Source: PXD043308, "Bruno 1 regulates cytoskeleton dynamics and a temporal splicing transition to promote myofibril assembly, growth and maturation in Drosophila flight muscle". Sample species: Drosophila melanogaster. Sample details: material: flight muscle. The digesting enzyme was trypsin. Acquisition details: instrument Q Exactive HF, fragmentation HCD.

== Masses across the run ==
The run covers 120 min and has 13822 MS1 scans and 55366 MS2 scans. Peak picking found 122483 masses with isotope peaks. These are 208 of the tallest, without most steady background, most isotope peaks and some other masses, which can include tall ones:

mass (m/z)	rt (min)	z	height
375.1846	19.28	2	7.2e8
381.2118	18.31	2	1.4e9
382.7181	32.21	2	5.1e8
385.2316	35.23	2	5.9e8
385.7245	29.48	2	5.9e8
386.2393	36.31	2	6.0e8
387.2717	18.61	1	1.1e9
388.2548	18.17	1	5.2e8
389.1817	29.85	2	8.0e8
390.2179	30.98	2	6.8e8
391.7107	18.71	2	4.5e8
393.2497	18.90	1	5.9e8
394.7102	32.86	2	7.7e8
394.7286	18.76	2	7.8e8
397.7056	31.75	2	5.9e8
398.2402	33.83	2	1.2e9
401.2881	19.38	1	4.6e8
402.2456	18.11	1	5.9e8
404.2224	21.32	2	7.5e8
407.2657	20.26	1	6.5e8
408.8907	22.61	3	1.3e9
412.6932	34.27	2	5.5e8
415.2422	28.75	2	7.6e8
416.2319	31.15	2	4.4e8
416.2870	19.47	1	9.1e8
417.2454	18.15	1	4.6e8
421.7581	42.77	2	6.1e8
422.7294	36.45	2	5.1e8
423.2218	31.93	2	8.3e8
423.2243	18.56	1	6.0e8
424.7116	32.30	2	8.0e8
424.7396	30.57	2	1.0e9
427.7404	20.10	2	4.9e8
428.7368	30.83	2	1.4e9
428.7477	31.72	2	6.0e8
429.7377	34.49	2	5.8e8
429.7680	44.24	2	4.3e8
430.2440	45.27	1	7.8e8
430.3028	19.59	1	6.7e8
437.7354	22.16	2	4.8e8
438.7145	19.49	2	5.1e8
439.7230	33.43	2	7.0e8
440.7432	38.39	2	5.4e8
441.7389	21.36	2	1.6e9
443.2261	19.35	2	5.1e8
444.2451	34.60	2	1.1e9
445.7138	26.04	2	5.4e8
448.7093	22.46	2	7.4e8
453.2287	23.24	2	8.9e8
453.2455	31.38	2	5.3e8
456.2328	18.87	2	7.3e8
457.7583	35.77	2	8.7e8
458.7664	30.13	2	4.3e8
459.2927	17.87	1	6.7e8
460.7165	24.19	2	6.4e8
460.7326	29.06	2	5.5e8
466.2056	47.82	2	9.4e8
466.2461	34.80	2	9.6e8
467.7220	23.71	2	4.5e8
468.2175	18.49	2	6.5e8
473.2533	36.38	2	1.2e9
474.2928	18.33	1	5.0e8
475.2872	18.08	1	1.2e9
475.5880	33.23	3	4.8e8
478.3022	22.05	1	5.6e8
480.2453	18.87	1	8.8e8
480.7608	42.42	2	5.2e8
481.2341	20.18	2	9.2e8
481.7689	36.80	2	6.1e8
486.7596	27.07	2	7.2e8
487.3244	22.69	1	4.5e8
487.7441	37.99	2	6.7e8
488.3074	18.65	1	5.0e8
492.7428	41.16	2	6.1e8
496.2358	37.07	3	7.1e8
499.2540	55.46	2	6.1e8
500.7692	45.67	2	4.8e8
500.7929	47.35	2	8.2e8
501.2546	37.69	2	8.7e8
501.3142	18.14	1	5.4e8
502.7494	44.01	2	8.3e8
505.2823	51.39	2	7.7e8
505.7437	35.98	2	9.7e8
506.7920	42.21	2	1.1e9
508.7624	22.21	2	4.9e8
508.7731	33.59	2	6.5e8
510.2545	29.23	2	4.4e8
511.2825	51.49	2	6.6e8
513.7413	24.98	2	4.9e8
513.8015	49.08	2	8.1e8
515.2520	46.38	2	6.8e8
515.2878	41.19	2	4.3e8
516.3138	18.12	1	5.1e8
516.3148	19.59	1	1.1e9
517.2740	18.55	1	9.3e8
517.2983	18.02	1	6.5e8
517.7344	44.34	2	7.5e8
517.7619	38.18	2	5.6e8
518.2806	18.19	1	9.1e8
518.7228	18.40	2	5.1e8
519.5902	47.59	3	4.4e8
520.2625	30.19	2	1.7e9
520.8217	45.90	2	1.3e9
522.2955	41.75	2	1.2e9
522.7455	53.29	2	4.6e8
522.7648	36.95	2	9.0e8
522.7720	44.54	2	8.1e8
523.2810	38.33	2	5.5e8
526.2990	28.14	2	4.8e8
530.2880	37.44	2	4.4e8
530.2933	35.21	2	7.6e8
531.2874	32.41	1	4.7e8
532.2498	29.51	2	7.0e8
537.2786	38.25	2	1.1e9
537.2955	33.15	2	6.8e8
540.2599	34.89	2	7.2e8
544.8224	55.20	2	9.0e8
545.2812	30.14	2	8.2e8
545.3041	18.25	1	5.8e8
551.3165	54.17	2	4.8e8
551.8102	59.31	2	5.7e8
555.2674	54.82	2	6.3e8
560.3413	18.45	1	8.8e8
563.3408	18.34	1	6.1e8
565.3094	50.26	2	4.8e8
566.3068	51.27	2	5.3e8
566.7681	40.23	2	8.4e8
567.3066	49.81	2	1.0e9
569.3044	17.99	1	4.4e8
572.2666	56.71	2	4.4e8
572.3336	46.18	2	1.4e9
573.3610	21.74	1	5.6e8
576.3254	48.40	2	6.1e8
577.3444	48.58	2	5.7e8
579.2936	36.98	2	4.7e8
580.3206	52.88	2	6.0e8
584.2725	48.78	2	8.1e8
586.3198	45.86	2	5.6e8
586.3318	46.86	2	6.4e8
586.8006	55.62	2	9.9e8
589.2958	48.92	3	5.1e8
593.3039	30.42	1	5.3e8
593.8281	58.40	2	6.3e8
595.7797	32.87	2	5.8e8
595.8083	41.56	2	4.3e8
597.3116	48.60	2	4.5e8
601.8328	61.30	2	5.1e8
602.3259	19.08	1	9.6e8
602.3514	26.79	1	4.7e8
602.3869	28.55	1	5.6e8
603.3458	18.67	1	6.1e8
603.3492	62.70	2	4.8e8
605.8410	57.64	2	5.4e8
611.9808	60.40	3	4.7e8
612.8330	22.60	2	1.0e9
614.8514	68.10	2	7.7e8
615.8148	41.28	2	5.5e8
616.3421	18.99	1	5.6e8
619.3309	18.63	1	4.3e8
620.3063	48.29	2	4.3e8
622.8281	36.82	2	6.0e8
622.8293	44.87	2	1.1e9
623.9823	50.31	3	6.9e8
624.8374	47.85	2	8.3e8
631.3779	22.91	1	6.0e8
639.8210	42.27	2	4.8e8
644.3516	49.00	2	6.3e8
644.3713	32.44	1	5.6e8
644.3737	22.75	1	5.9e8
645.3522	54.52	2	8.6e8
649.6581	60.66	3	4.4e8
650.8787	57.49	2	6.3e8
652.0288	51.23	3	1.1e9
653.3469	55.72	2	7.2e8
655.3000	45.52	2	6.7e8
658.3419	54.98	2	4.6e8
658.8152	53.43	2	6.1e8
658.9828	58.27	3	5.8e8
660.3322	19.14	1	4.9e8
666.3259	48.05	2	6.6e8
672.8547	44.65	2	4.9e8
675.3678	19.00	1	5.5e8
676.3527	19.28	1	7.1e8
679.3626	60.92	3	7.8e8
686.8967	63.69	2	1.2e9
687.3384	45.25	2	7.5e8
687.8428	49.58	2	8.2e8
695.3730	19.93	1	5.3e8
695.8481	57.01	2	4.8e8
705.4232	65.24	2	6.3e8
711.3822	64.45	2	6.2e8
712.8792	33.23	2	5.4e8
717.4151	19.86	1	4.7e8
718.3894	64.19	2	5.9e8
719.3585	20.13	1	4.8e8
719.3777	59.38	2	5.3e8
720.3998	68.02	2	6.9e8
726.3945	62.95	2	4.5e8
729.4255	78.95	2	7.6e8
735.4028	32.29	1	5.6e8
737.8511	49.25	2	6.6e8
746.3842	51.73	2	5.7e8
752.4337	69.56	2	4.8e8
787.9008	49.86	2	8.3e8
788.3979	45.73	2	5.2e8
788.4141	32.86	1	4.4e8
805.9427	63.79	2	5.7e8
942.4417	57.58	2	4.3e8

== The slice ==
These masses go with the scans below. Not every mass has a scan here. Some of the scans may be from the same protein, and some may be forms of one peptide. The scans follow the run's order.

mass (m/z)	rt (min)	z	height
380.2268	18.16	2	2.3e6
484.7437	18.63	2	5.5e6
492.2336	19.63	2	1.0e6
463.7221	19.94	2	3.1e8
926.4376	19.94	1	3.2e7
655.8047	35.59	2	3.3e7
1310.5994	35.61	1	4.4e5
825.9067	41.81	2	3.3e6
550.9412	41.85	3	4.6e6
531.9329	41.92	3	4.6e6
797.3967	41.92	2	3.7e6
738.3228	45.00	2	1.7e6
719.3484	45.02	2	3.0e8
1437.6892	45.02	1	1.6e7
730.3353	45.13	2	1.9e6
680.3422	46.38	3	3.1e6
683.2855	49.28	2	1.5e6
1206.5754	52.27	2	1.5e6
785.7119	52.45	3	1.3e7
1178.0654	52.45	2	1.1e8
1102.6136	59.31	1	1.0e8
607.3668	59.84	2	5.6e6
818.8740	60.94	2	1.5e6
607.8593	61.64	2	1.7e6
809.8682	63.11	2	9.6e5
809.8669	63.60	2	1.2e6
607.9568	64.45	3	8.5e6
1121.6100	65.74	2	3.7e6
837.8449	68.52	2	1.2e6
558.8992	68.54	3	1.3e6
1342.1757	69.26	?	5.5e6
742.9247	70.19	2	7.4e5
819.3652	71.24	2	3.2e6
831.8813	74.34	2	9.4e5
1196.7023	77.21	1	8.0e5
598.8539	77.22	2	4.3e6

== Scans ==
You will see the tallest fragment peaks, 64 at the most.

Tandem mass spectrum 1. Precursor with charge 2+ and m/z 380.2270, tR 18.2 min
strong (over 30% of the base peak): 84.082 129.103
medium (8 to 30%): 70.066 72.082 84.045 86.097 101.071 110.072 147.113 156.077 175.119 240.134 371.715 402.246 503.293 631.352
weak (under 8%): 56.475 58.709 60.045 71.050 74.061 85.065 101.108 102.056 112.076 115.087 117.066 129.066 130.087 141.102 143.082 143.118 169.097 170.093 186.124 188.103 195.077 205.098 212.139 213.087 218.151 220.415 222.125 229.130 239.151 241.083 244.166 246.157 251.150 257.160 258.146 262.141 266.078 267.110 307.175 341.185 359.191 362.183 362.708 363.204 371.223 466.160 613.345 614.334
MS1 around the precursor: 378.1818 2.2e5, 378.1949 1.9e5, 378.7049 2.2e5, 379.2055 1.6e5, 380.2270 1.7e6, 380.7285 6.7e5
Assigned peaks:
m/z 72.08: V immonium
m/z 74.06: T immonium
m/z 84.05: Q-NH3 immonium
m/z 84.08: K-NH3 immonium
m/z 101.07: Q immonium
m/z 101.11: a1
m/z 175.12: y1
m/z 229.13: y2-NH3
m/z 239.15: b2-H2O
m/z 240.13: b2-NH3
m/z 246.16: y2
m/z 257.16: b2
m/z 258.15: int. TGV
m/z 307.18: y6-H2O++
m/z 341.19: b3-NH3
m/z 371.22: parent-H2O++
m/z 371.72: parent-NH3++
m/z 402.25: y4
m/z 503.29: y5
m/z 613.35: y6-H2O
m/z 631.35: y6
Assignment: KQTGVAR
ID confidence: secure
Protein: Flightin (fln, P35554)

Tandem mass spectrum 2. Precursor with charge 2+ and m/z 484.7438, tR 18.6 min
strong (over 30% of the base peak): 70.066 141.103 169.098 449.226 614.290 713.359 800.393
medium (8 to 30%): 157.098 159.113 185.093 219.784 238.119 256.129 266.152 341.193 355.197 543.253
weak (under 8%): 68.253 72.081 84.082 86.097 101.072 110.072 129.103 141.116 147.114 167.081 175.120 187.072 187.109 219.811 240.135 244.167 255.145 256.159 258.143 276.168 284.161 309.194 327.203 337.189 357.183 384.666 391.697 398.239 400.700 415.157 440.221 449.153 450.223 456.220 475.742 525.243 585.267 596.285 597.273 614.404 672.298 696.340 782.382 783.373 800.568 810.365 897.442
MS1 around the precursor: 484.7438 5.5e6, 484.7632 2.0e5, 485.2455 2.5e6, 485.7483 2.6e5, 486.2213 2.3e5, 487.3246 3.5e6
Assigned peaks:
m/z 70.07: P immonium
m/z 72.08: V immonium
m/z 84.08: K-NH3 immonium
m/z 110.07: H immonium
m/z 129.10: y1-H2O
m/z 141.10: a2
m/z 147.11: y1
m/z 157.10: int. PS-CO
m/z 159.11: int. SV-CO
m/z 167.08: int. PS-H2O
m/z 169.10: b2
m/z 185.09: int. PS
m/z 187.11: int. SV
m/z 238.12: b3-H2O
m/z 240.14: int. SVA-H2O
m/z 256.13: b3
m/z 258.14: int. SVA
m/z 266.15: int. PSV-H2O
m/z 284.16: int. PSV
m/z 327.20: a4
m/z 337.19: b4-H2O
m/z 341.19: y2
m/z 355.20: b4
m/z 357.18: y6++
m/z 391.70: y7-H2O++
m/z 400.70: y7++
m/z 440.22: y8-H2O++
m/z 449.23: y8++
m/z 456.22: y3
m/z 475.74: parent-H2O++
m/z 525.24: y4-H2O
m/z 543.25: y4
m/z 596.29: y5-H2O
m/z 614.29: y5
m/z 713.36: y6
m/z 782.38: y7-H2O
m/z 800.39: y7
m/z 897.44: y8
Assignment: APSVASDH(+57.02)K
ID confidence: favoured
Protein: Flightin (fln, P35554), if the peptide is right

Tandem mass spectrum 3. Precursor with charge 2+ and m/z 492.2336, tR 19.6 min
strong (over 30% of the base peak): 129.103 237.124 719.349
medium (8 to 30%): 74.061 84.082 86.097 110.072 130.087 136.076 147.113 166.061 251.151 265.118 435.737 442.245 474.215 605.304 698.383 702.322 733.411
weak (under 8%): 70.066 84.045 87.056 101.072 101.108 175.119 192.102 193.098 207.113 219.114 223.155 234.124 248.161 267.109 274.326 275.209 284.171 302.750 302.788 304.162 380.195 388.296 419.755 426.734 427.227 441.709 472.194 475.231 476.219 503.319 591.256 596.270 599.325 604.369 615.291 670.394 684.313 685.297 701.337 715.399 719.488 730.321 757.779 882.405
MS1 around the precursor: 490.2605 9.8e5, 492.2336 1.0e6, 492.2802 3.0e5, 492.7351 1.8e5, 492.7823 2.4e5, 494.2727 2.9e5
Assigned peaks:
m/z 74.06: a1
m/z 84.08: K-NH3 immonium
m/z 87.06: N immonium
m/z 101.11: K immonium
m/z 110.07: H immonium
m/z 129.10: y1-H2O
m/z 130.09: y1-NH3
m/z 136.08: Y immonium
m/z 147.11: y1
m/z 237.12: a2
m/z 248.16: y2
m/z 265.12: b2
m/z 441.71: y6++
m/z 442.25: y3
m/z 472.19: int. NYH(+57.02)
m/z 605.30: y4
m/z 701.34: y5-H2O
m/z 702.32: y5-NH3
m/z 719.35: y5
m/z 882.41: y6
Assignment: TYNYH(+57.02)TK
ID confidence: probable
Protein: Flightin (fln, P35554)

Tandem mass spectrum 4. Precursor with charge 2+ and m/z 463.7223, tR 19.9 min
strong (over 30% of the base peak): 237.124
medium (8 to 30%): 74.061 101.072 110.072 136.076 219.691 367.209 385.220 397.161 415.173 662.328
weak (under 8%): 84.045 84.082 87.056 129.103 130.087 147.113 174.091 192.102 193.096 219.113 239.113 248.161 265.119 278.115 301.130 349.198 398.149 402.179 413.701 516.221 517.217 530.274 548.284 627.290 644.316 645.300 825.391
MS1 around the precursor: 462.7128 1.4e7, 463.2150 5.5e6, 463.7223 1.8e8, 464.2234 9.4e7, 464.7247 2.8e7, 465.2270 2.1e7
Compared with scan 3, the neutral mass is about 57.02 Da lighter. Recurring here: scan 3's b2, y1 and y2. Moved by the same mass: that scan's y3 to 385.22, y4 to 548.28, y5 to 662.33, y6 to 825.39.
Assigned peaks:
m/z 74.06: a1
m/z 84.08: K-NH3 immonium
m/z 87.06: N immonium
m/z 110.07: H immonium
m/z 129.10: y1-H2O
m/z 130.09: y1-NH3
m/z 136.08: Y immonium
m/z 147.11: y1
m/z 237.12: a2
m/z 239.11: int. HT
m/z 248.16: y2
m/z 265.12: b2
m/z 278.12: int. YN
m/z 301.13: int. YH
m/z 367.21: y3-H2O
m/z 385.22: y3
m/z 402.18: int. YHT
m/z 415.17: int. NYH
m/z 516.22: int. NYHT
m/z 530.27: y4-H2O
m/z 548.28: y4
m/z 644.32: y5-H2O
m/z 645.30: y5-NH3
m/z 662.33: y5
m/z 825.39: y6
Assignment: TYNYHTK
ID confidence: secure
Protein: Flightin (fln, P35554)

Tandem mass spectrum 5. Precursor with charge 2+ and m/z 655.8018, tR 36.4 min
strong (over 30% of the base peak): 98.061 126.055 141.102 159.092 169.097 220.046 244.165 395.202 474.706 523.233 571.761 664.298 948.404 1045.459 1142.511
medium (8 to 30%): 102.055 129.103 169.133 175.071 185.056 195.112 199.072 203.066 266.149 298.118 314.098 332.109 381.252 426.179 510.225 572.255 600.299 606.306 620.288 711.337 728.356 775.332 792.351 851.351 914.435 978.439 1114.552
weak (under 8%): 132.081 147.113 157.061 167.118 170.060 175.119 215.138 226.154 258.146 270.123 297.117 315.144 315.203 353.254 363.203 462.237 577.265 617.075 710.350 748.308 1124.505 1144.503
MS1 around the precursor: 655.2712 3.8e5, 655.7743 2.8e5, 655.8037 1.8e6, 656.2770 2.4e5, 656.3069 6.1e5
Assigned peaks:
m/z 102.06: E immonium
m/z 141.10: a2
m/z 167.12: int. PP-CO
m/z 169.10: b2
m/z 175.12: y1
m/z 195.11: int. PP
m/z 266.15: b3
m/z 363.20: b4
m/z 395.20: y3
m/z 426.18: y7++
m/z 474.71: y8++
m/z 510.23: y4
m/z 523.23: y9++
m/z 571.76: y10++
m/z 620.29: y11++
m/z 851.35: y7
m/z 948.40: y8
m/z 1045.46: y9
m/z 1124.51: y10-H2O
m/z 1142.51: y10
Assignment: APPPPPEDDGYR
ID confidence: secure
Protein: Flightin (fln, P35554)
Probable co-eluting peptide: DSEWQSDM(+15.99)APK/2 at m/z 655.27, with y1 147.11, b2 203.07, y2 244.17, y3 315.20, b3 332.11, y4 462.24, y5 577.27, y6 664.30, y7 792.35, y8 978.44

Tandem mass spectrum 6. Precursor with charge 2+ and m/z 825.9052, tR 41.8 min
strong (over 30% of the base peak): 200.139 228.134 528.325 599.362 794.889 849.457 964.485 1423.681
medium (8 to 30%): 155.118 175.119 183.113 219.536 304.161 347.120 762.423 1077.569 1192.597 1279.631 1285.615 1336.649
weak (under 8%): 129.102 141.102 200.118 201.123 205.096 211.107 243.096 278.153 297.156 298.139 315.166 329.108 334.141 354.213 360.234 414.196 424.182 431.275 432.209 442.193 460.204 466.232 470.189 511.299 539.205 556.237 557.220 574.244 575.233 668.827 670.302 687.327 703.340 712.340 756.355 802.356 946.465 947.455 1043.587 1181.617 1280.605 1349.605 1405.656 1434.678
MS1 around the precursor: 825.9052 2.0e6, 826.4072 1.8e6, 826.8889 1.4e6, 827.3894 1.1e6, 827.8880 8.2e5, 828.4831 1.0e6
Assigned peaks:
m/z 175.12: y1
m/z 183.11: int. IS-H2O
m/z 200.14: a2
m/z 201.12: int. IS
m/z 211.11: b2-NH3
m/z 228.13: b2
m/z 297.16: b3-H2O
m/z 298.14: b3-NH3
m/z 315.17: b3
m/z 347.12: int. SGSD
m/z 354.21: int. PAK(+57.02)
m/z 360.23: y2
m/z 431.28: y3
m/z 442.19: b5-NH3
m/z 511.30: y4-NH3
m/z 528.33: y4
m/z 556.24: b6-H2O
m/z 557.22: b6-NH3
m/z 574.24: b6
m/z 599.36: y5
m/z 668.83: y12++
m/z 670.30: b7-NH3
m/z 687.33: b7
m/z 703.34: y13-H2O++
m/z 712.34: y13++
m/z 762.42: y6
m/z 802.36: b8
m/z 849.46: y7
m/z 946.47: y8-H2O
m/z 947.46: y8-NH3
m/z 964.49: y8
m/z 1077.57: y9
m/z 1192.60: y10
m/z 1279.63: y11
m/z 1336.65: y12
m/z 1423.68: y13
Assignment: NISGSDIDSYAPAK(+57.02)R
ID confidence: probable
Protein: Flightin (fln, P35554)

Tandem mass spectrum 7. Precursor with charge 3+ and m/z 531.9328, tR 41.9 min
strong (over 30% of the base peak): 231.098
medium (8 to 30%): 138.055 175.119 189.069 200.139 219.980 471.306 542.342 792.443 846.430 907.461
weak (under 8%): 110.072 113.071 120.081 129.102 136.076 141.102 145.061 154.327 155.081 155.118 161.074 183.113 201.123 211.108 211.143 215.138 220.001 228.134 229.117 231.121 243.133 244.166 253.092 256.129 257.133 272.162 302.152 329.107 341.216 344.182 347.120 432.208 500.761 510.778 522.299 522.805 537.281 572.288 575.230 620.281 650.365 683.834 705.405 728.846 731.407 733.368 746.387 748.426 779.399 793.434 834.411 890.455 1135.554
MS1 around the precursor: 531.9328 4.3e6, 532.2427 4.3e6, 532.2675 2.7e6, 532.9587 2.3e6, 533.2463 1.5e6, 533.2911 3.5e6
Compared with scan 6, this peptide measures about 57.02 Da lighter. The peaks in common include scan 6's b2 and y1. Moved by the same mass: scan 6's y4 to 471.31, y5 to 542.34, y6 to 705.41, y7 to 792.44, y8 to 907.46.
Assigned peaks:
m/z 136.08: Y immonium
m/z 175.12: y1
m/z 200.14: a2
m/z 211.11: b2-NH3
m/z 228.13: b2
m/z 347.12: int. SGSD
m/z 471.31: y4
m/z 510.78: y9++
m/z 542.34: y5
m/z 683.83: y13++
m/z 705.41: y6
m/z 792.44: y7
m/z 907.46: y8
Assignment: NISGSDIDSYAPAKR
ID confidence: secure
Protein: Flightin (fln, P35554)

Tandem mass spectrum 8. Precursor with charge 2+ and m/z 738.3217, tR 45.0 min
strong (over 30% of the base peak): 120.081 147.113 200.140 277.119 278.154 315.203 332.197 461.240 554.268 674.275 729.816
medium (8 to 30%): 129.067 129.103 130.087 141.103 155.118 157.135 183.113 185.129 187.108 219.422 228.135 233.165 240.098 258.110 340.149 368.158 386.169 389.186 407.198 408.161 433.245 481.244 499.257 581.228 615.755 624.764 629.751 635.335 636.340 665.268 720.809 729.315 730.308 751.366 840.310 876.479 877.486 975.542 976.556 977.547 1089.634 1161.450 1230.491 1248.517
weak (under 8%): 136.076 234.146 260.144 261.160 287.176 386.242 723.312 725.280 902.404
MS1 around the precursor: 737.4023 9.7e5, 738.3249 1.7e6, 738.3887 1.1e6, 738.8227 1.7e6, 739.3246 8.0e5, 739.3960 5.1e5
Assigned peaks:
m/z 129.10: y1-H2O
m/z 130.09: y1-NH3
m/z 136.08: Y immonium
m/z 147.11: y1
m/z 200.14: a2
m/z 228.14: b2
m/z 287.18: a3
m/z 315.20: y3
m/z 386.24: y4
m/z 615.76: y12-H2O++
m/z 624.76: y12++
m/z 636.34: y6
m/z 725.28: b7
m/z 729.32: parent-H2O++
m/z 729.82: parent-NH3++
m/z 751.37: y7
m/z 840.31: b8
m/z 1161.45: b11
m/z 1230.49: y12-H2O
m/z 1248.52: y12
Assignment: NISGSDIDSYAPAK + a calcium ion in place of two protons (+37.947 Da) (site open)
ID confidence: uncertain
Protein: Flightin (fln, P35554), if the peptide is right

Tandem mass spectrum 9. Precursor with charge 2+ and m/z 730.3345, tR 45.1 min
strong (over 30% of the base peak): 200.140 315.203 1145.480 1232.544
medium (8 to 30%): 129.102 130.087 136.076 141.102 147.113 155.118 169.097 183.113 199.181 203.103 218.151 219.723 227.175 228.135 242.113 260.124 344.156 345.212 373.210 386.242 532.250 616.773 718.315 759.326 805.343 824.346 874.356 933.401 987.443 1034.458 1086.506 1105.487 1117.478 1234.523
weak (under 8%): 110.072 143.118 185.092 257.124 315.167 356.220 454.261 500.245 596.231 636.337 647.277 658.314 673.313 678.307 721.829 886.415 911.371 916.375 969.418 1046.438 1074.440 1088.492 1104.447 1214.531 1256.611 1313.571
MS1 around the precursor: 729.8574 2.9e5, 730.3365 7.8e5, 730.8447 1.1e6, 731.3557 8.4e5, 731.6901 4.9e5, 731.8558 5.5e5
Compared with scan 6, this peptide measures about 191.14 Da lighter. Recurring here: that scan's b2 and b3. Shifted by that mass, divided by the ion's charge: that scan's y11 to 1088.49 (y10 here), y13 to 1232.54 (y12 here), y13++ to 616.77 (y12++ here).
Assigned peaks:
m/z 129.10: y1-H2O
m/z 130.09: y1-NH3
m/z 136.08: Y immonium
m/z 141.10: int. AP-CO
m/z 147.11: y1
m/z 169.10: int. AP
m/z 200.14: a2
m/z 218.15: y2
m/z 228.14: b2
m/z 315.17: b3
m/z 315.20: y3
m/z 386.24: y4
m/z 596.23: b6
m/z 616.77: y12++
m/z 636.34: y6
m/z 673.31: y13++
m/z 721.83: parent-NH3++
m/z 824.35: b8
m/z 911.37: b9
m/z 1046.44: a10
m/z 1074.44: b10
m/z 1088.49: y10
m/z 1117.48: a11
m/z 1145.48: b11
m/z 1214.53: y12-H2O
m/z 1232.54: y12
m/z 1313.57: b13
Assignment: NISGSDIDSYAPAK, carrying a sodium ion in place of a proton (+21.982 Da) at an undetermined site
ID confidence: probable
Protein: Flightin (fln, P35554)

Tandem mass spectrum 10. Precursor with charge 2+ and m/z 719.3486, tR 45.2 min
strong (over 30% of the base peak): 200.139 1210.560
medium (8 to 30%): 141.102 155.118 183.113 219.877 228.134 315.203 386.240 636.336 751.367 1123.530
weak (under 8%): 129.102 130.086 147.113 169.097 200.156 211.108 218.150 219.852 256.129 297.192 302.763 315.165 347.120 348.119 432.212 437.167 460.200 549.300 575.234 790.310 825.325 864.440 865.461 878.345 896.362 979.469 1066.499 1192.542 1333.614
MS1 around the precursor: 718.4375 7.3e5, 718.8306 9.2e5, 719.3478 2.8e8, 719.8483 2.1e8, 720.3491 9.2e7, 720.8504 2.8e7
Compared with scan 9, the neutral mass is about 21.97 Da lighter. Recurring here: scan 9's b2, b3, y1, y2, y3, y4 and y6. Shifted by that mass: that scan's y10 to 1066.50, y12 to 1210.56.
Assigned peaks:
m/z 129.10: y1-H2O
m/z 130.09: y1-NH3
m/z 141.10: int. AP-CO
m/z 147.11: y1
m/z 169.10: int. AP
m/z 200.14: a2
m/z 211.11: b2-NH3
m/z 218.15: y2
m/z 228.13: b2
m/z 297.19: y3-H2O
m/z 315.17: b3
m/z 315.20: y3
m/z 347.12: int. SGSD
m/z 386.24: y4
m/z 437.17: int. DSYA
m/z 549.30: y5
m/z 636.34: y6
m/z 751.37: y7
m/z 864.44: y8
m/z 979.47: y9
m/z 1066.50: y10
m/z 1123.53: y11
m/z 1192.54: y12-H2O
m/z 1210.56: y12
Assignment: NISGSDIDSYAPAK
ID confidence: secure
Protein: Flightin (fln, P35554)

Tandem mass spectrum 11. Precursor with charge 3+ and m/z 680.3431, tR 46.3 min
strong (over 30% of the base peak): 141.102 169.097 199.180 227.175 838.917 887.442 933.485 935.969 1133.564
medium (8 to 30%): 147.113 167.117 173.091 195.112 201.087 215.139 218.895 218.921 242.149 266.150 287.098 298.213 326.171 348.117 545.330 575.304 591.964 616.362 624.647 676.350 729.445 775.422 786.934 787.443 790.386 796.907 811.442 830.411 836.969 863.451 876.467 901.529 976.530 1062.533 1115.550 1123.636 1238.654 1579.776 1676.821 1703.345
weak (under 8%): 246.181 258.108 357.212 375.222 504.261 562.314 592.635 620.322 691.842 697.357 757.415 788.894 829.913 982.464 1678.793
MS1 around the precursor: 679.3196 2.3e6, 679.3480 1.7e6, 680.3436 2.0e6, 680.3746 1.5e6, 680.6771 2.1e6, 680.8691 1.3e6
Compared with scan 5, the neutral mass is about 728.42 Da heavier. Recurring here: that scan's b2 and b3. Shifted by that mass, divided by the ion's charge: that scan's y3 to 1123.64 (y9 here), y4 to 1238.65 (y10 here), y7 to 1579.78 (y13 here), y7++ to 790.39 (y13++ here), y8 to 1676.82 (y14 here).
Assigned peaks:
m/z 141.10: a2
m/z 169.10: b2
m/z 266.15: b3
m/z 562.31: y9++
m/z 591.96: y15+++
m/z 790.39: y13++
m/z 829.91: y14-H2O++
m/z 830.41: y14-NH3++
m/z 838.92: y14++
m/z 887.44: y15++
m/z 935.97: y16++
m/z 1123.64: y9
m/z 1238.65: y10
m/z 1579.78: y13
m/z 1676.82: y14
Assignment: APPPPPEDDGYRKPVQLY
ID confidence: probable
Protein: Flightin (fln, P35554)

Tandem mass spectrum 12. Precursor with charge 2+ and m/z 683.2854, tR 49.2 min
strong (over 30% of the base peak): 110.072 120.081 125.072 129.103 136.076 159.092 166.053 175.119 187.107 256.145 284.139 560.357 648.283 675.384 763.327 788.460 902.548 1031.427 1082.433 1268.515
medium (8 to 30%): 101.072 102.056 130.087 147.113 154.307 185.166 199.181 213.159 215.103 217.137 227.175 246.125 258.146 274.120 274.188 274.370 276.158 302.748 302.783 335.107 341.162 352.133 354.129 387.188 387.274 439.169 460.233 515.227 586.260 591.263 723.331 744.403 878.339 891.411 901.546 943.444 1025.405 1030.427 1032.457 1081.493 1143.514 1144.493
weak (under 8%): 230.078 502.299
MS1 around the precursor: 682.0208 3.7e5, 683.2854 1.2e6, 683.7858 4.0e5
Assigned peaks:
m/z 102.06: E immonium
m/z 120.08: F immonium
m/z 129.10: y1-H2O
m/z 130.09: y1-NH3
m/z 147.11: y1
m/z 159.09: W immonium
m/z 230.08: int. DGG
m/z 256.15: a2
m/z 258.15: y2-H2O
m/z 276.16: y2
m/z 284.14: b2
m/z 341.16: b3
m/z 387.19: y3-H2O
m/z 591.26: y5
m/z 648.28: y6
m/z 878.34: y8
m/z 1025.41: y9
m/z 1082.43: y10
m/z 1268.52: y11
Assignment: PWGFDDGGEEEK
ID confidence: secure
Protein: Flightin (fln, P35554)

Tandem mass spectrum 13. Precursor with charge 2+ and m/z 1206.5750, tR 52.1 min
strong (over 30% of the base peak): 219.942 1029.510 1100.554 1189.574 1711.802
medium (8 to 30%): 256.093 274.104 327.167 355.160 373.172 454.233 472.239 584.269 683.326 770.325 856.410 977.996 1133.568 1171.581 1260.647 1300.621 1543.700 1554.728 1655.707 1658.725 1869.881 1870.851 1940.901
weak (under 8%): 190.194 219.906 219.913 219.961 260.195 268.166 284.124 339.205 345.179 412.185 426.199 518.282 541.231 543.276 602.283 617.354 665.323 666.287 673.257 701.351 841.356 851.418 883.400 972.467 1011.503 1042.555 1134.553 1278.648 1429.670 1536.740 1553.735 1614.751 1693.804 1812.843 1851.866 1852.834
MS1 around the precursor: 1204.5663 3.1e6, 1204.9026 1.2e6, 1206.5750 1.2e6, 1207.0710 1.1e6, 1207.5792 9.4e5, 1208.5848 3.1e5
Assigned peaks:
m/z 256.09: b3-H2O
m/z 260.20: y2
m/z 274.10: b3
m/z 327.17: int. AGTP
m/z 345.18: a4
m/z 355.16: b4-H2O
m/z 373.17: b4
m/z 412.19: int. PANE
m/z 454.23: b5-H2O
m/z 472.24: b5
m/z 518.28: y4
m/z 543.28: b6
m/z 617.35: y5
m/z 683.33: b8-H2O
m/z 701.35: b8
m/z 770.33: int. PEE(+57.02)VEE
m/z 851.42: b10-H2O
m/z 856.41: y15++
m/z 1011.50: y8-H2O
m/z 1029.51: y8
m/z 1100.55: y9
m/z 1171.58: y10
m/z 1300.62: y11
m/z 1429.67: y12
m/z 1543.70: y13
m/z 1614.75: y14
m/z 1693.80: y15-H2O
m/z 1711.80: y15
m/z 1812.84: y16
m/z 1851.87: y17-H2O
m/z 1852.83: y17-NH3
m/z 1869.88: y17
m/z 1940.90: y18
Assignment: ADSVVAGTPANEEAAPEE(+57.02)VEEIK
ID confidence: uncertain
Lower-ranked matches: ADSVVAGTPANEEAAPE(+57.02)EVEEIK (outside chance)
Protein: Flightin (fln, P35554), if the peptide is right

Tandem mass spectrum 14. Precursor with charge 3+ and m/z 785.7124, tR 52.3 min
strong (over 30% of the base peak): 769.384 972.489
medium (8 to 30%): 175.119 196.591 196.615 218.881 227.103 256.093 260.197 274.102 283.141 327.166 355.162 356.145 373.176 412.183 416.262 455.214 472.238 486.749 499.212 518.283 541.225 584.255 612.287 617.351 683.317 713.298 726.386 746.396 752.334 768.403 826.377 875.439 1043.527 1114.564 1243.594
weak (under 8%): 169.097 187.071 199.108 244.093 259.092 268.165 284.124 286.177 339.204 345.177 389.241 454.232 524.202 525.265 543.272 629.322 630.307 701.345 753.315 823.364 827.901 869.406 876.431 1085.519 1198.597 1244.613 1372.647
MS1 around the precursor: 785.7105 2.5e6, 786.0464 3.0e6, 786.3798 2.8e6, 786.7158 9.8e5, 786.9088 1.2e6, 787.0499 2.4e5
Assigned peaks:
m/z 169.10: int. PA
m/z 187.07: b2
m/z 199.11: int. TP
m/z 227.10: int. PE
m/z 244.09: int. NE
m/z 256.09: b3-H2O
m/z 259.09: int. EE
m/z 260.20: y2
m/z 268.17: int. SVV-H2O
m/z 274.10: b3
m/z 283.14: int. PAN
m/z 286.18: int. SVV
m/z 327.17: int. AGTP
m/z 345.18: a4
m/z 355.16: b4-H2O
m/z 356.15: int. PEE
m/z 373.18: b4
m/z 389.24: y3
m/z 412.18: int. PANE
m/z 454.23: b5-H2O
m/z 455.21: int. PEEV
m/z 472.24: b5
m/z 486.75: y8++
m/z 518.28: y4
m/z 525.27: b6-H2O
m/z 541.23: int. PANEE
m/z 543.27: b6
m/z 584.26: int. PEEVE
m/z 617.35: y5
m/z 701.35: b8
m/z 713.30: int. PEEVEE
m/z 746.40: y6
m/z 827.90: y15++
m/z 869.41: y16-H2O++
m/z 875.44: y7
m/z 972.49: y8
m/z 1043.53: y9
m/z 1114.56: y10
m/z 1243.59: y11
m/z 1372.65: y12
Assignment: ADSVVAGTPANEEAAPEEVEEIK
ID confidence: secure
Protein: Flightin (fln, P35554)

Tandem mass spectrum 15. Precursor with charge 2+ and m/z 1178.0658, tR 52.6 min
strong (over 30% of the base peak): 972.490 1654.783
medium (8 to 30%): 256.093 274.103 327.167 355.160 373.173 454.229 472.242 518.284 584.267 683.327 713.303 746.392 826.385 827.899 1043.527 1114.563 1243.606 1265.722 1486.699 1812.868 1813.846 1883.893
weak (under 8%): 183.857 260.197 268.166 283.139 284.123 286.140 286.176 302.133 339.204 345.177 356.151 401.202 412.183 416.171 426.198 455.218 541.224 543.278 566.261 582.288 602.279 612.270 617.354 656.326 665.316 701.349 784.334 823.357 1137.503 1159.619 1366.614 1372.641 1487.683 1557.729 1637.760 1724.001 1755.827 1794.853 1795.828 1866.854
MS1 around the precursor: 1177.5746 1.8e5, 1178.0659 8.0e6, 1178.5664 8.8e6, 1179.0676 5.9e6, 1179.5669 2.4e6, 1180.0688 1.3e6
The same neutral mass as scan 14, at another charge and at about the same time. Shared peaks include scan 14's y5, y6, y8, y9, y10, y11, y12 and y15++.
Assigned peaks:
m/z 256.09: b3-H2O
m/z 260.20: y2
m/z 268.17: int. SVV-H2O
m/z 274.10: b3
m/z 283.14: int. PAN
m/z 284.12: int. DSV-H2O
m/z 286.18: int. SVV
m/z 302.13: int. DSV
m/z 327.17: int. AGTP
m/z 345.18: a4
m/z 355.16: b4-H2O
m/z 373.17: b4
m/z 401.20: int. DSVV
m/z 412.18: int. PANE
m/z 454.23: b5-H2O
m/z 455.22: int. PEEV
m/z 472.24: b5
m/z 518.28: y4
m/z 541.22: int. PANEE
m/z 543.28: b6
m/z 582.29: b7-H2O
m/z 617.35: y5
m/z 701.35: b8
m/z 713.30: int. PEEVEE
m/z 746.39: y6
m/z 827.90: y15++
m/z 972.49: y8
m/z 1043.53: y9
m/z 1114.56: y10
m/z 1243.61: y11
m/z 1366.61: b15-NH3
m/z 1372.64: y12
m/z 1486.70: y13
m/z 1557.73: y14
m/z 1637.76: y15-NH3
m/z 1654.78: y15
m/z 1755.83: y16
m/z 1794.85: y17-H2O
m/z 1795.83: y17-NH3
m/z 1812.87: y17
m/z 1866.85: y18-NH3
m/z 1883.89: y18
Assignment: ADSVVAGTPANEEAAPEEVEEIK
ID confidence: secure
Protein: Flightin (fln, P35554)

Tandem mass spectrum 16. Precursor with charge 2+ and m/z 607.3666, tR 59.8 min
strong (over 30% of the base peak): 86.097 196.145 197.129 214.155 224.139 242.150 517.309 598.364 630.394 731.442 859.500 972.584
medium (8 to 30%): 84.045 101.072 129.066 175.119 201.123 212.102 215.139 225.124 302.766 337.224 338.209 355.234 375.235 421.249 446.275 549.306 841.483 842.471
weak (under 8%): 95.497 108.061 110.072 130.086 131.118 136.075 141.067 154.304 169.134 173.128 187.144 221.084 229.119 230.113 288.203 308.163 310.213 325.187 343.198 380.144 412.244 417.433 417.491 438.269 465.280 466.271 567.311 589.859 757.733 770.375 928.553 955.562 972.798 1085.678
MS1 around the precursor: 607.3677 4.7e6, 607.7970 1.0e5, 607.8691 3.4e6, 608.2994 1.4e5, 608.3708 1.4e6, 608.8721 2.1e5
Assigned peaks:
m/z 84.05: Q-NH3 immonium
m/z 86.10: L/I immonium
m/z 101.07: a1
m/z 173.13: int. SI-CO
m/z 175.12: y1
m/z 187.14: int. TL-CO
m/z 197.13: int. TL-H2O
m/z 201.12: int. SI
m/z 212.10: int. QT-H2O
m/z 214.16: a2
m/z 215.14: int. TL
m/z 224.14: b2-H2O
m/z 225.12: b2-NH3
m/z 230.11: int. QT
m/z 242.15: b2
m/z 288.20: y2
m/z 325.19: int. IQT-H2O
m/z 337.22: b3-H2O
m/z 338.21: b3-NH3
m/z 343.20: int. IQT
m/z 355.23: b3
m/z 375.24: y3
m/z 421.25: y8-H2O++
m/z 446.28: y4
m/z 465.28: b4-H2O
m/z 466.27: b4-NH3
m/z 517.31: y5
m/z 567.31: b5-NH3
m/z 598.36: parent-H2O++
m/z 630.39: y6
m/z 731.44: y7
m/z 841.48: y8-H2O
m/z 842.47: y8-NH3
m/z 859.50: y8
m/z 955.56: y9-NH3
m/z 972.58: y9
m/z 1085.68: y10
Assignment: QLIQTLAASIR
ID confidence: secure
Protein: Flightin (fln, P35554)

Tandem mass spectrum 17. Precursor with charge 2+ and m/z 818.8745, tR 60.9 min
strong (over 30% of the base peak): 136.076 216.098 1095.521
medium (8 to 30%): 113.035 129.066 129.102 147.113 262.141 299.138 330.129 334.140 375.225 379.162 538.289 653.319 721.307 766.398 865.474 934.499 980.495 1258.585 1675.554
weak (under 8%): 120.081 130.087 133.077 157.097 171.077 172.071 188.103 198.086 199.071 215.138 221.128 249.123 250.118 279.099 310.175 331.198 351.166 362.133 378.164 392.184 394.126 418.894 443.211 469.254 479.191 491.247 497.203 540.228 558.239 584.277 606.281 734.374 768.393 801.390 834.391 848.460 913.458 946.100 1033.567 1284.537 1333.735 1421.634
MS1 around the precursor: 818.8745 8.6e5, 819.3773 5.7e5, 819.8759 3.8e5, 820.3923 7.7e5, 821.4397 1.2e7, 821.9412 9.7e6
Assigned peaks:
m/z 129.10: y1-H2O
m/z 130.09: y1-NH3
m/z 136.08: Y immonium
m/z 147.11: y1
m/z 188.10: a2
m/z 198.09: b2-H2O
m/z 199.07: b2-NH3
m/z 216.10: b2
m/z 262.14: y2
m/z 279.10: int. YD
m/z 330.13: int. DDV
m/z 351.17: a3
m/z 362.13: b3-NH3
m/z 375.23: y3
m/z 379.16: b3
m/z 392.18: int. IDY
m/z 394.13: int. YDD
m/z 443.21: int. DDVI
m/z 538.29: y4
m/z 653.32: y5
m/z 766.40: y6
m/z 865.47: y7
m/z 980.50: y8
m/z 1095.52: y9
m/z 1258.59: y10
Assignment: TNYYDDVIDYIDK
ID confidence: secure
Protein: Flightin (fln, P35554)

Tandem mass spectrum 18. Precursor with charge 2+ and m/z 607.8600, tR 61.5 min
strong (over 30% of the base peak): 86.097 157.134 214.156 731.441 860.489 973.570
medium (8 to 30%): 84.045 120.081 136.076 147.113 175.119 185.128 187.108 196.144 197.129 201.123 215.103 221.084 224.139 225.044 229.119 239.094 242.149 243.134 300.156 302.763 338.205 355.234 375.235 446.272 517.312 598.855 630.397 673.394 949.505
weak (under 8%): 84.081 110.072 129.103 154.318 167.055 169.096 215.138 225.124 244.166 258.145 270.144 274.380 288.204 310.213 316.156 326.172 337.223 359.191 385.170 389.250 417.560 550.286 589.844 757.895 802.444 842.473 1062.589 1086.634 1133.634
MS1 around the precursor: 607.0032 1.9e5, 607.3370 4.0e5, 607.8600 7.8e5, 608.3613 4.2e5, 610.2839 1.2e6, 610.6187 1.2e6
Compared with scan 16, the neutral mass is about 0.99 Da heavier. Shared peaks include that scan's b3, y1, y2, y3, y4, y5, y6 and y7. Moved by the same mass: that scan's y8 to 860.49, y9 to 973.57.
Assigned peaks:
m/z 84.05: Q-NH3 immonium
m/z 86.10: L/I immonium
m/z 157.13: int. LA-CO
m/z 175.12: y1
m/z 185.13: int. LA
m/z 197.13: int. TL-H2O
m/z 201.12: int. SI
m/z 214.16: a2
m/z 215.14: int. TL
m/z 224.14: b2-H2O
m/z 225.12: b2-NH3
m/z 242.15: b2
m/z 243.13: int. IQ(+0.98)
m/z 288.20: y2
m/z 337.22: b3-H2O
m/z 338.21: b3-NH3
m/z 355.23: b3
m/z 375.24: y3
m/z 446.27: y4
m/z 517.31: y5
m/z 598.86: parent-H2O++
m/z 630.40: y6
m/z 731.44: y7
m/z 842.47: y8-H2O
m/z 860.49: y8
m/z 973.57: y9
Assignment: QLIQ(+0.98)TLAASIR
ID confidence: secure
Protein: Flightin (fln, P35554)

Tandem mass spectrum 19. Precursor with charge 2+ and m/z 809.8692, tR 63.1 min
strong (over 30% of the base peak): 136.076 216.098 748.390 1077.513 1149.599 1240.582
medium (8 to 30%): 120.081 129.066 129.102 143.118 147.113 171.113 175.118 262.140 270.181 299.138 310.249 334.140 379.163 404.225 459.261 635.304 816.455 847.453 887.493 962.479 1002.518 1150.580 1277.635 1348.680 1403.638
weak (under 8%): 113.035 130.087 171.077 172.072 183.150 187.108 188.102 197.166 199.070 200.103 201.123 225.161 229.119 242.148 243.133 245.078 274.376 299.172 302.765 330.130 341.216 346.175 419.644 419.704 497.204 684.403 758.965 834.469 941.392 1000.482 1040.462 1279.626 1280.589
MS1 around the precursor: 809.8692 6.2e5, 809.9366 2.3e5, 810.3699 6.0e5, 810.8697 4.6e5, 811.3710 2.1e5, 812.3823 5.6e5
Against scan 17, the neutral mass is about 18.01 Da lighter. The peaks in common include that scan's b2, b3, y1 and y2. Moved by the same mass: scan 17's y5 to 635.30, y6 to 748.39, y7 to 847.45, y8 to 962.48, y9 to 1077.51.
Assigned peaks:
m/z 129.10: y1-H2O
m/z 130.09: y1-NH3
m/z 136.08: Y immonium
m/z 147.11: y1
m/z 188.10: a2
m/z 199.07: b2-NH3
m/z 201.12: int. ID-CO
m/z 216.10: b2
m/z 229.12: int. ID
m/z 262.14: y2
m/z 330.13: int. DDV
m/z 379.16: b3
m/z 635.30: y5
m/z 748.39: y6
m/z 847.45: y7
m/z 962.48: y8
m/z 1077.51: y9
m/z 1240.58: y10
m/z 1403.64: y11
Assignment: TNYYDDVID(-18.01)YIDK
ID confidence: probable
Protein: Flightin (fln, P35554)

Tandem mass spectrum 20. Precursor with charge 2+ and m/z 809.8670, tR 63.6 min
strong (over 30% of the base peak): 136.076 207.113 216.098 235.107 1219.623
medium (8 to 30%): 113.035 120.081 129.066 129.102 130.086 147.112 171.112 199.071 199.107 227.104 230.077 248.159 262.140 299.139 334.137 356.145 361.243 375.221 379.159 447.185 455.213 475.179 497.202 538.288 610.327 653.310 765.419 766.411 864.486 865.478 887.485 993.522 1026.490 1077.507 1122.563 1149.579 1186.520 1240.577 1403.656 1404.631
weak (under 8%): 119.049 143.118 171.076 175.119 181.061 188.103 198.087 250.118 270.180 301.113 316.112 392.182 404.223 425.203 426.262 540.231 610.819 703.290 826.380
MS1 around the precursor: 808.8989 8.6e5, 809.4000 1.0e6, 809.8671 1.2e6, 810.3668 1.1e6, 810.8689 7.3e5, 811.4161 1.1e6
Assigned peaks:
m/z 129.10: y1-H2O
m/z 130.09: y1-NH3
m/z 136.08: Y immonium
m/z 147.11: y1
m/z 188.10: a2
m/z 198.09: b2-H2O
m/z 199.07: b2-NH3
m/z 216.10: b2
m/z 262.14: y2
m/z 375.22: y3
m/z 379.16: b3
m/z 392.18: int. IDY
m/z 425.20: int. D(-18.01)DVI
m/z 475.18: int. YD(-18.01)DV
m/z 538.29: y4
m/z 653.31: y5
m/z 766.41: y6
m/z 865.48: y7
m/z 1077.51: y9
m/z 1240.58: y10
m/z 1403.66: y11
Assignment: TNYYD(-18.01)DVIDYIDK
ID confidence: uncertain
Lower-ranked matches: TNYYDD(-18.01)VIDYIDK (uncertain)
Protein: Flightin (fln, P35554)

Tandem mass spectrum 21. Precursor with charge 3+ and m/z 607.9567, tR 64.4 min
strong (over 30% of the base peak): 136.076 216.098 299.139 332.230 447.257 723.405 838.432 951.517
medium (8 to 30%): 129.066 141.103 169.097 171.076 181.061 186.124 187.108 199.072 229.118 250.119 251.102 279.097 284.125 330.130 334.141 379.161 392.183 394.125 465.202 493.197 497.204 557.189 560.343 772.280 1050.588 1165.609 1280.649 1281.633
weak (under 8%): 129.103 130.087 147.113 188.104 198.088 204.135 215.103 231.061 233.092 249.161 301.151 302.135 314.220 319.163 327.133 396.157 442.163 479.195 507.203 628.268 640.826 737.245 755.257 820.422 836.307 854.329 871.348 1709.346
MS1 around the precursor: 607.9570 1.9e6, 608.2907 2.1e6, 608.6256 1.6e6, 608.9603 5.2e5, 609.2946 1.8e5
Compared with scan 17, the neutral mass is about 185.11 Da heavier. Recurring here: scan 17's b2, b3 and y1. Shifted by that mass: scan 17's y2 to 447.26 (y3 here), y3 to 560.34 (y4 here), y4 to 723.41 (y5 here), y5 to 838.43 (y6 here), y6 to 951.52 (y7 here).
Assigned peaks:
m/z 129.10: y1-H2O
m/z 130.09: y1-NH3
m/z 136.08: Y immonium
m/z 147.11: y1
m/z 187.11: int. DV-CO
m/z 188.10: a2
m/z 198.09: b2-H2O
m/z 199.07: b2-NH3
m/z 215.10: int. DV
m/z 216.10: b2
m/z 229.12: int. ID
m/z 231.06: int. DD
m/z 251.10: int. YD-CO
m/z 279.10: int. YD
m/z 299.14: int. YY-CO
m/z 301.15: int. DK(+57.02)
m/z 314.22: y2-H2O
m/z 327.13: int. YY
m/z 330.13: int. DDV
m/z 332.23: y2
m/z 379.16: b3
m/z 392.18: int. IDY
m/z 394.13: int. YDD
m/z 442.16: int. YYD
m/z 447.26: y3
m/z 493.20: int. YDDV
m/z 557.19: int. YYDD
m/z 560.34: y4
m/z 640.83: y10++
m/z 723.41: y5
m/z 755.26: b6-NH3
m/z 772.28: b6
m/z 820.42: y6-H2O
m/z 838.43: y6
m/z 854.33: b7-NH3
m/z 871.35: b7
m/z 951.52: y7
m/z 1050.59: y8
m/z 1165.61: y9
m/z 1280.65: y10
Assignment: TNYYDDVIDYIDK(+57.02)K
ID confidence: uncertain
Lower-ranked matches: TNYYDDVIDYIDKK(+57.02) (outside chance)
Protein: Flightin (fln, P35554), if the peptide is right

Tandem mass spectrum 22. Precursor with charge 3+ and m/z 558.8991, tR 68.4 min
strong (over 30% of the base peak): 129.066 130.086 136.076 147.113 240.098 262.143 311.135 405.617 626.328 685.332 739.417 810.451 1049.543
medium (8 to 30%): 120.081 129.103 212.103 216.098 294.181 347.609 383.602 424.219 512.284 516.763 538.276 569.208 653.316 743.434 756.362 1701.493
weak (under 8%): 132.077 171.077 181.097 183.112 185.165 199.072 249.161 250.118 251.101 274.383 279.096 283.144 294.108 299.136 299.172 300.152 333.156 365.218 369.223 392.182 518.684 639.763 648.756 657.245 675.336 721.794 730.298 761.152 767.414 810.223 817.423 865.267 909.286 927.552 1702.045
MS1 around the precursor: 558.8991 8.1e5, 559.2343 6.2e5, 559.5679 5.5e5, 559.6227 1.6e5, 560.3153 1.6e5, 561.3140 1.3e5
Compared with scan 17, the neutral mass is about 37.94 Da heavier. Shared peaks include scan 17's b2, y1, y2 and y5.
Assigned peaks:
m/z 129.10: y1-H2O
m/z 130.09: y1-NH3
m/z 136.08: Y immonium
m/z 147.11: y1
m/z 199.07: b2-NH3
m/z 216.10: b2
m/z 262.14: y2
m/z 392.18: int. IDY
m/z 639.76: y10-H2O++
m/z 648.76: y10++
m/z 653.32: y5
m/z 657.25: b5
m/z 721.79: y11-NH3++
m/z 730.30: y11++
m/z 810.22: b6
m/z 909.29: b7
Assignment: TNYYDDVIDYIDK, carrying a calcium ion in place of two protons (+37.947 Da) at an undetermined site
ID confidence: probable
Protein: Flightin (fln, P35554)

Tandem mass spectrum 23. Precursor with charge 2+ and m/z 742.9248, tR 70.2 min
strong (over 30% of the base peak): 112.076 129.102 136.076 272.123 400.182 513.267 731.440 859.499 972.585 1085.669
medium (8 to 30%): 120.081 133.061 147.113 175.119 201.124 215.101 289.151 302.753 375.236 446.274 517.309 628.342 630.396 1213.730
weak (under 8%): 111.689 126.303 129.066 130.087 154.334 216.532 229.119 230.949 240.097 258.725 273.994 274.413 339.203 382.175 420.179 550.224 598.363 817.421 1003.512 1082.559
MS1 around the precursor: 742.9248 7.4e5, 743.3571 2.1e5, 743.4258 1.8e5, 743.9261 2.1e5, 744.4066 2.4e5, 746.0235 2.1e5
Against scan 16, this peptide measures about 271.12 Da heavier. The peaks in common include that scan's y3, y4, y5, y6, y7, y8, y9 and y10. Shifted by that mass: scan 16's b2 to 513.27 (b4 here).
Assigned peaks:
m/z 175.12: y1
m/z 201.12: int. SI
m/z 272.12: b2
m/z 375.24: y3
m/z 382.18: b3-H2O
m/z 400.18: b3
m/z 446.27: y4
m/z 513.27: b4
m/z 517.31: y5
m/z 598.36: y11-H2O++
m/z 630.40: y6
m/z 731.44: y7
m/z 859.50: y8
m/z 972.59: y9
m/z 1085.67: y10
m/z 1213.73: y11
Assignment: DK(+27.99)QLIQTLAASIR
ID confidence: favoured
Lower-ranked matches: (+27.99)-DKQLIQTLAASIR (outside chance)
Protein: Flightin (fln, P35554)

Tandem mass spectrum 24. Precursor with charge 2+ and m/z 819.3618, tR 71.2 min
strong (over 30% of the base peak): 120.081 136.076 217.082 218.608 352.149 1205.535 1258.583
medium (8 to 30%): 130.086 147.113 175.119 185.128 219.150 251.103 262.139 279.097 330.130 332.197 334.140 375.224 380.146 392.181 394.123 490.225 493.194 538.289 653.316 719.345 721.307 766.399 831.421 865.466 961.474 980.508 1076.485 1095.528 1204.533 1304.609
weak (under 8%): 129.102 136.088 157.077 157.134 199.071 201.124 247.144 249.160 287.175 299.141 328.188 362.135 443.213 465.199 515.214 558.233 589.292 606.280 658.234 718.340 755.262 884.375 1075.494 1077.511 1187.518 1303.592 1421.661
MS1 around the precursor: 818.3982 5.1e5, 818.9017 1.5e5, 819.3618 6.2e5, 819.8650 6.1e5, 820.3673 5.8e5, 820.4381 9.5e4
Relative to scan 17, this peptide measures about 0.97 Da heavier. Recurring here: that scan's y3, y4, y5, y6, y7, y8, y9 and y10. Shifted by that mass: scan 17's b3 to 380.15.
Assigned peaks:
m/z 129.10: y1-H2O
m/z 130.09: y1-NH3
m/z 136.08: Y immonium
m/z 147.11: y1
m/z 199.07: b2-H2O
m/z 217.08: b2
m/z 251.10: int. N(+0.98)Y-CO
m/z 262.14: y2
m/z 279.10: int. N(+0.98)Y
m/z 328.19: int. DVI
m/z 330.13: int. DDV
m/z 352.15: a3
m/z 362.14: b3-H2O
m/z 375.22: y3
m/z 380.15: b3
m/z 392.18: int. IDY
m/z 394.12: int. YDD
m/z 443.21: int. DDVI
m/z 493.19: int. YDDV
m/z 538.29: y4
m/z 653.32: y5
m/z 658.23: b5
m/z 755.26: b6-H2O
m/z 766.40: y6
m/z 865.47: y7
m/z 980.51: y8
m/z 1077.51: y9-H2O
m/z 1095.53: y9
m/z 1258.58: y10
m/z 1421.66: y11
Assignment: TN(+0.98)YYDDVIDYIDK
ID confidence: secure
Protein: Flightin (fln, P35554)

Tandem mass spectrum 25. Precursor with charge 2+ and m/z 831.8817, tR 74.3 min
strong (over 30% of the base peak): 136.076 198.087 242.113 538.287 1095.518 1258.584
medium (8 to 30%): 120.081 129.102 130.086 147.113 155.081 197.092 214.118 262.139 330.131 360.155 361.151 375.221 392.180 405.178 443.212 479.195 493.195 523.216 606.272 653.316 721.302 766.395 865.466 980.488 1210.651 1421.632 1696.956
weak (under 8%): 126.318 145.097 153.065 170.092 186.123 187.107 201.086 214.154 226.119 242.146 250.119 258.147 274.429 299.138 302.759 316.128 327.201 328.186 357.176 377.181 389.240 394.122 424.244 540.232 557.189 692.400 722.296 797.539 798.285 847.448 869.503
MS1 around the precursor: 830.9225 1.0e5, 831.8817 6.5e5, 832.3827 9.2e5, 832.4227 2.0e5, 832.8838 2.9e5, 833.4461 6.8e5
Compared with scan 17, the neutral mass is about 26.01 Da heavier. The peaks in common include that scan's y3, y4, y5, y6, y7, y8, y9 and y10. Moved by the same mass: scan 17's b2 to 242.11, b3 to 405.18.
Assigned peaks:
m/z 129.10: y1-H2O
m/z 130.09: y1-NH3
m/z 136.08: Y immonium
m/z 147.11: y1
m/z 214.12: a2
m/z 242.11: b2
m/z 262.14: y2
m/z 328.19: int. DVI
m/z 330.13: int. DDV
m/z 375.22: y3
m/z 377.18: a3
m/z 392.18: int. IDY
m/z 394.12: int. YDD
m/z 405.18: b3
m/z 443.21: int. DDVI
m/z 493.20: int. YDDV
m/z 538.29: y4
m/z 557.19: int. YYDD
m/z 653.32: y5
m/z 766.40: y6
m/z 798.29: b6
m/z 847.45: y7-H2O
m/z 865.47: y7
m/z 980.49: y8
m/z 1095.52: y9
m/z 1258.58: y10
m/z 1421.63: y11
Assignment: (+26.02)-TNYYDDVIDYIDK
ID confidence: probable
Protein: Flightin (fln, P35554)

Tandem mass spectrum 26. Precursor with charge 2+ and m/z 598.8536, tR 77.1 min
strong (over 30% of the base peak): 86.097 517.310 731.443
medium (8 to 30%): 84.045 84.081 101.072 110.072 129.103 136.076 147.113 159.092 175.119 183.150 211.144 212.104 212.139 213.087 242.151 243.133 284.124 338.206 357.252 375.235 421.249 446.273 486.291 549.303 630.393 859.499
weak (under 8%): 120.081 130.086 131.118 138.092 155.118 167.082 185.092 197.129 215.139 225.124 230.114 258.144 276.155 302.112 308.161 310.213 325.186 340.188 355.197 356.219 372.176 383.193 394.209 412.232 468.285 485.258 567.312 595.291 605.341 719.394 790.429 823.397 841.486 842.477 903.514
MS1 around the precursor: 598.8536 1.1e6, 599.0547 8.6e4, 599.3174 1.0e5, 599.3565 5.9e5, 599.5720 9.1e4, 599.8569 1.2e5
Relative to scan 16, this peptide measures about 17.03 Da lighter. Recurring here: that scan's y1, y3, y4, y5, y6, y7 and y8. Shifted by that mass: that scan's b2 to 225.12, b3 to 338.21.
Assigned peaks:
m/z 84.05: a1
m/z 86.10: L/I immonium
m/z 101.07: Q immonium
m/z 175.12: y1
m/z 197.13: a2
m/z 212.10: int. QT-H2O
m/z 215.14: int. TL
m/z 225.12: b2
m/z 230.11: int. QT
m/z 242.15: int. IQ
m/z 310.21: a3
m/z 338.21: b3
m/z 375.24: y3
m/z 421.25: y8-H2O++
m/z 446.27: y4
m/z 517.31: y5
m/z 549.30: b5-H2O
m/z 567.31: b5
m/z 630.39: y6
m/z 731.44: y7
m/z 841.49: y8-H2O
m/z 842.48: y8-NH3
m/z 859.50: y8
Assignment: (-17.03)-QLIQTLAASIR
ID confidence: secure
Protein: Flightin (fln, P35554)

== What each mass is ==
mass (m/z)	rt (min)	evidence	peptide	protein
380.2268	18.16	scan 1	KQTGVAR	fln
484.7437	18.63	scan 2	APSVASDH(+57.02)K (uncertain)	fln, if the peptide is right
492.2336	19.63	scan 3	TYNYH(+57.02)TK	fln
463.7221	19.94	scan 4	TYNYHTK	fln
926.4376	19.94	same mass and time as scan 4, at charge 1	TYNYHTK	fln
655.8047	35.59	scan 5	APPPPPEDDGYR	fln
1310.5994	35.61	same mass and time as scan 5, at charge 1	APPPPPEDDGYR	fln
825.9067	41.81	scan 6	NISGSDIDSYAPAK(+57.02)R	fln
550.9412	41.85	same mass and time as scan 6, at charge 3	NISGSDIDSYAPAK(+57.02)R	fln
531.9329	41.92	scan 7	NISGSDIDSYAPAKR	fln
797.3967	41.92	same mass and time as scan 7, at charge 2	NISGSDIDSYAPAKR	fln
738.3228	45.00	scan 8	NISGSDIDSYAPAK plus a calcium ion in place of two protons (+37.947 Da), site not determined (only a guess)	fln, if the peptide is right
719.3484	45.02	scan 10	NISGSDIDSYAPAK	fln
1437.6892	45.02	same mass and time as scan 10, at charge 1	NISGSDIDSYAPAK	fln
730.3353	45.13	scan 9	NISGSDIDSYAPAK with a sodium ion in place of a proton (+21.982 Da); the site is not settled	fln
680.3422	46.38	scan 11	APPPPPEDDGYRKPVQLY	fln
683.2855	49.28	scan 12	PWGFDDGGEEEK	fln
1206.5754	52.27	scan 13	ADSVVAGTPANEEAAPEE(+57.02)VEEIK (only a guess)	fln, if the peptide is right
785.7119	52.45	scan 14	ADSVVAGTPANEEAAPEEVEEIK	fln
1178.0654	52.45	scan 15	ADSVVAGTPANEEAAPEEVEEIK	fln
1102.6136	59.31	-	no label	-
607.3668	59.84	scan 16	QLIQTLAASIR	fln
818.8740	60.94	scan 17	TNYYDDVIDYIDK	fln
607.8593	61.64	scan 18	QLIQ(+0.98)TLAASIR	fln
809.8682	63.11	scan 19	TNYYDDVID(-18.01)YIDK	fln
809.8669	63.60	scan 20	TNYYD(-18.01)DVIDYIDK (site uncertain)	fln
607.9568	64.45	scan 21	TNYYDDVIDYIDK(+57.02)K (uncertain)	fln, if the peptide is right
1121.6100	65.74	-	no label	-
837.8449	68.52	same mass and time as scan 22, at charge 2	TNYYDDVIDYIDK + a calcium ion in place of two protons (+37.947 Da) (site open)	fln
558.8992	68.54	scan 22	TNYYDDVIDYIDK with a calcium ion in place of two protons (+37.947 Da) (unlocalised)	fln
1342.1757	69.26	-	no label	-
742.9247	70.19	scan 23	DK(+27.99)QLIQTLAASIR (site uncertain)	fln
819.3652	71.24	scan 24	TN(+0.98)YYDDVIDYIDK	fln
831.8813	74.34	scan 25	(+26.02)-TNYYDDVIDYIDK	fln
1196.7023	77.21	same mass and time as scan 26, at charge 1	(-17.03)-QLIQTLAASIR	fln
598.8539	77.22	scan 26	(-17.03)-QLIQTLAASIR	fln

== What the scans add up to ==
- Scans 1, 3, 4, 5, 6, 7, 9, 10, 11, 12, 14, 15, 16, 17, 18, 19, 20, 22, 23, 24, 25 and 26: 11 peptides of Flightin (fln, P35554). These scans cover residues 7-18, 42-82, 101-120 and 137-171 of its 182 residues. Scans 2, 8, 13 and 21 may belong here too.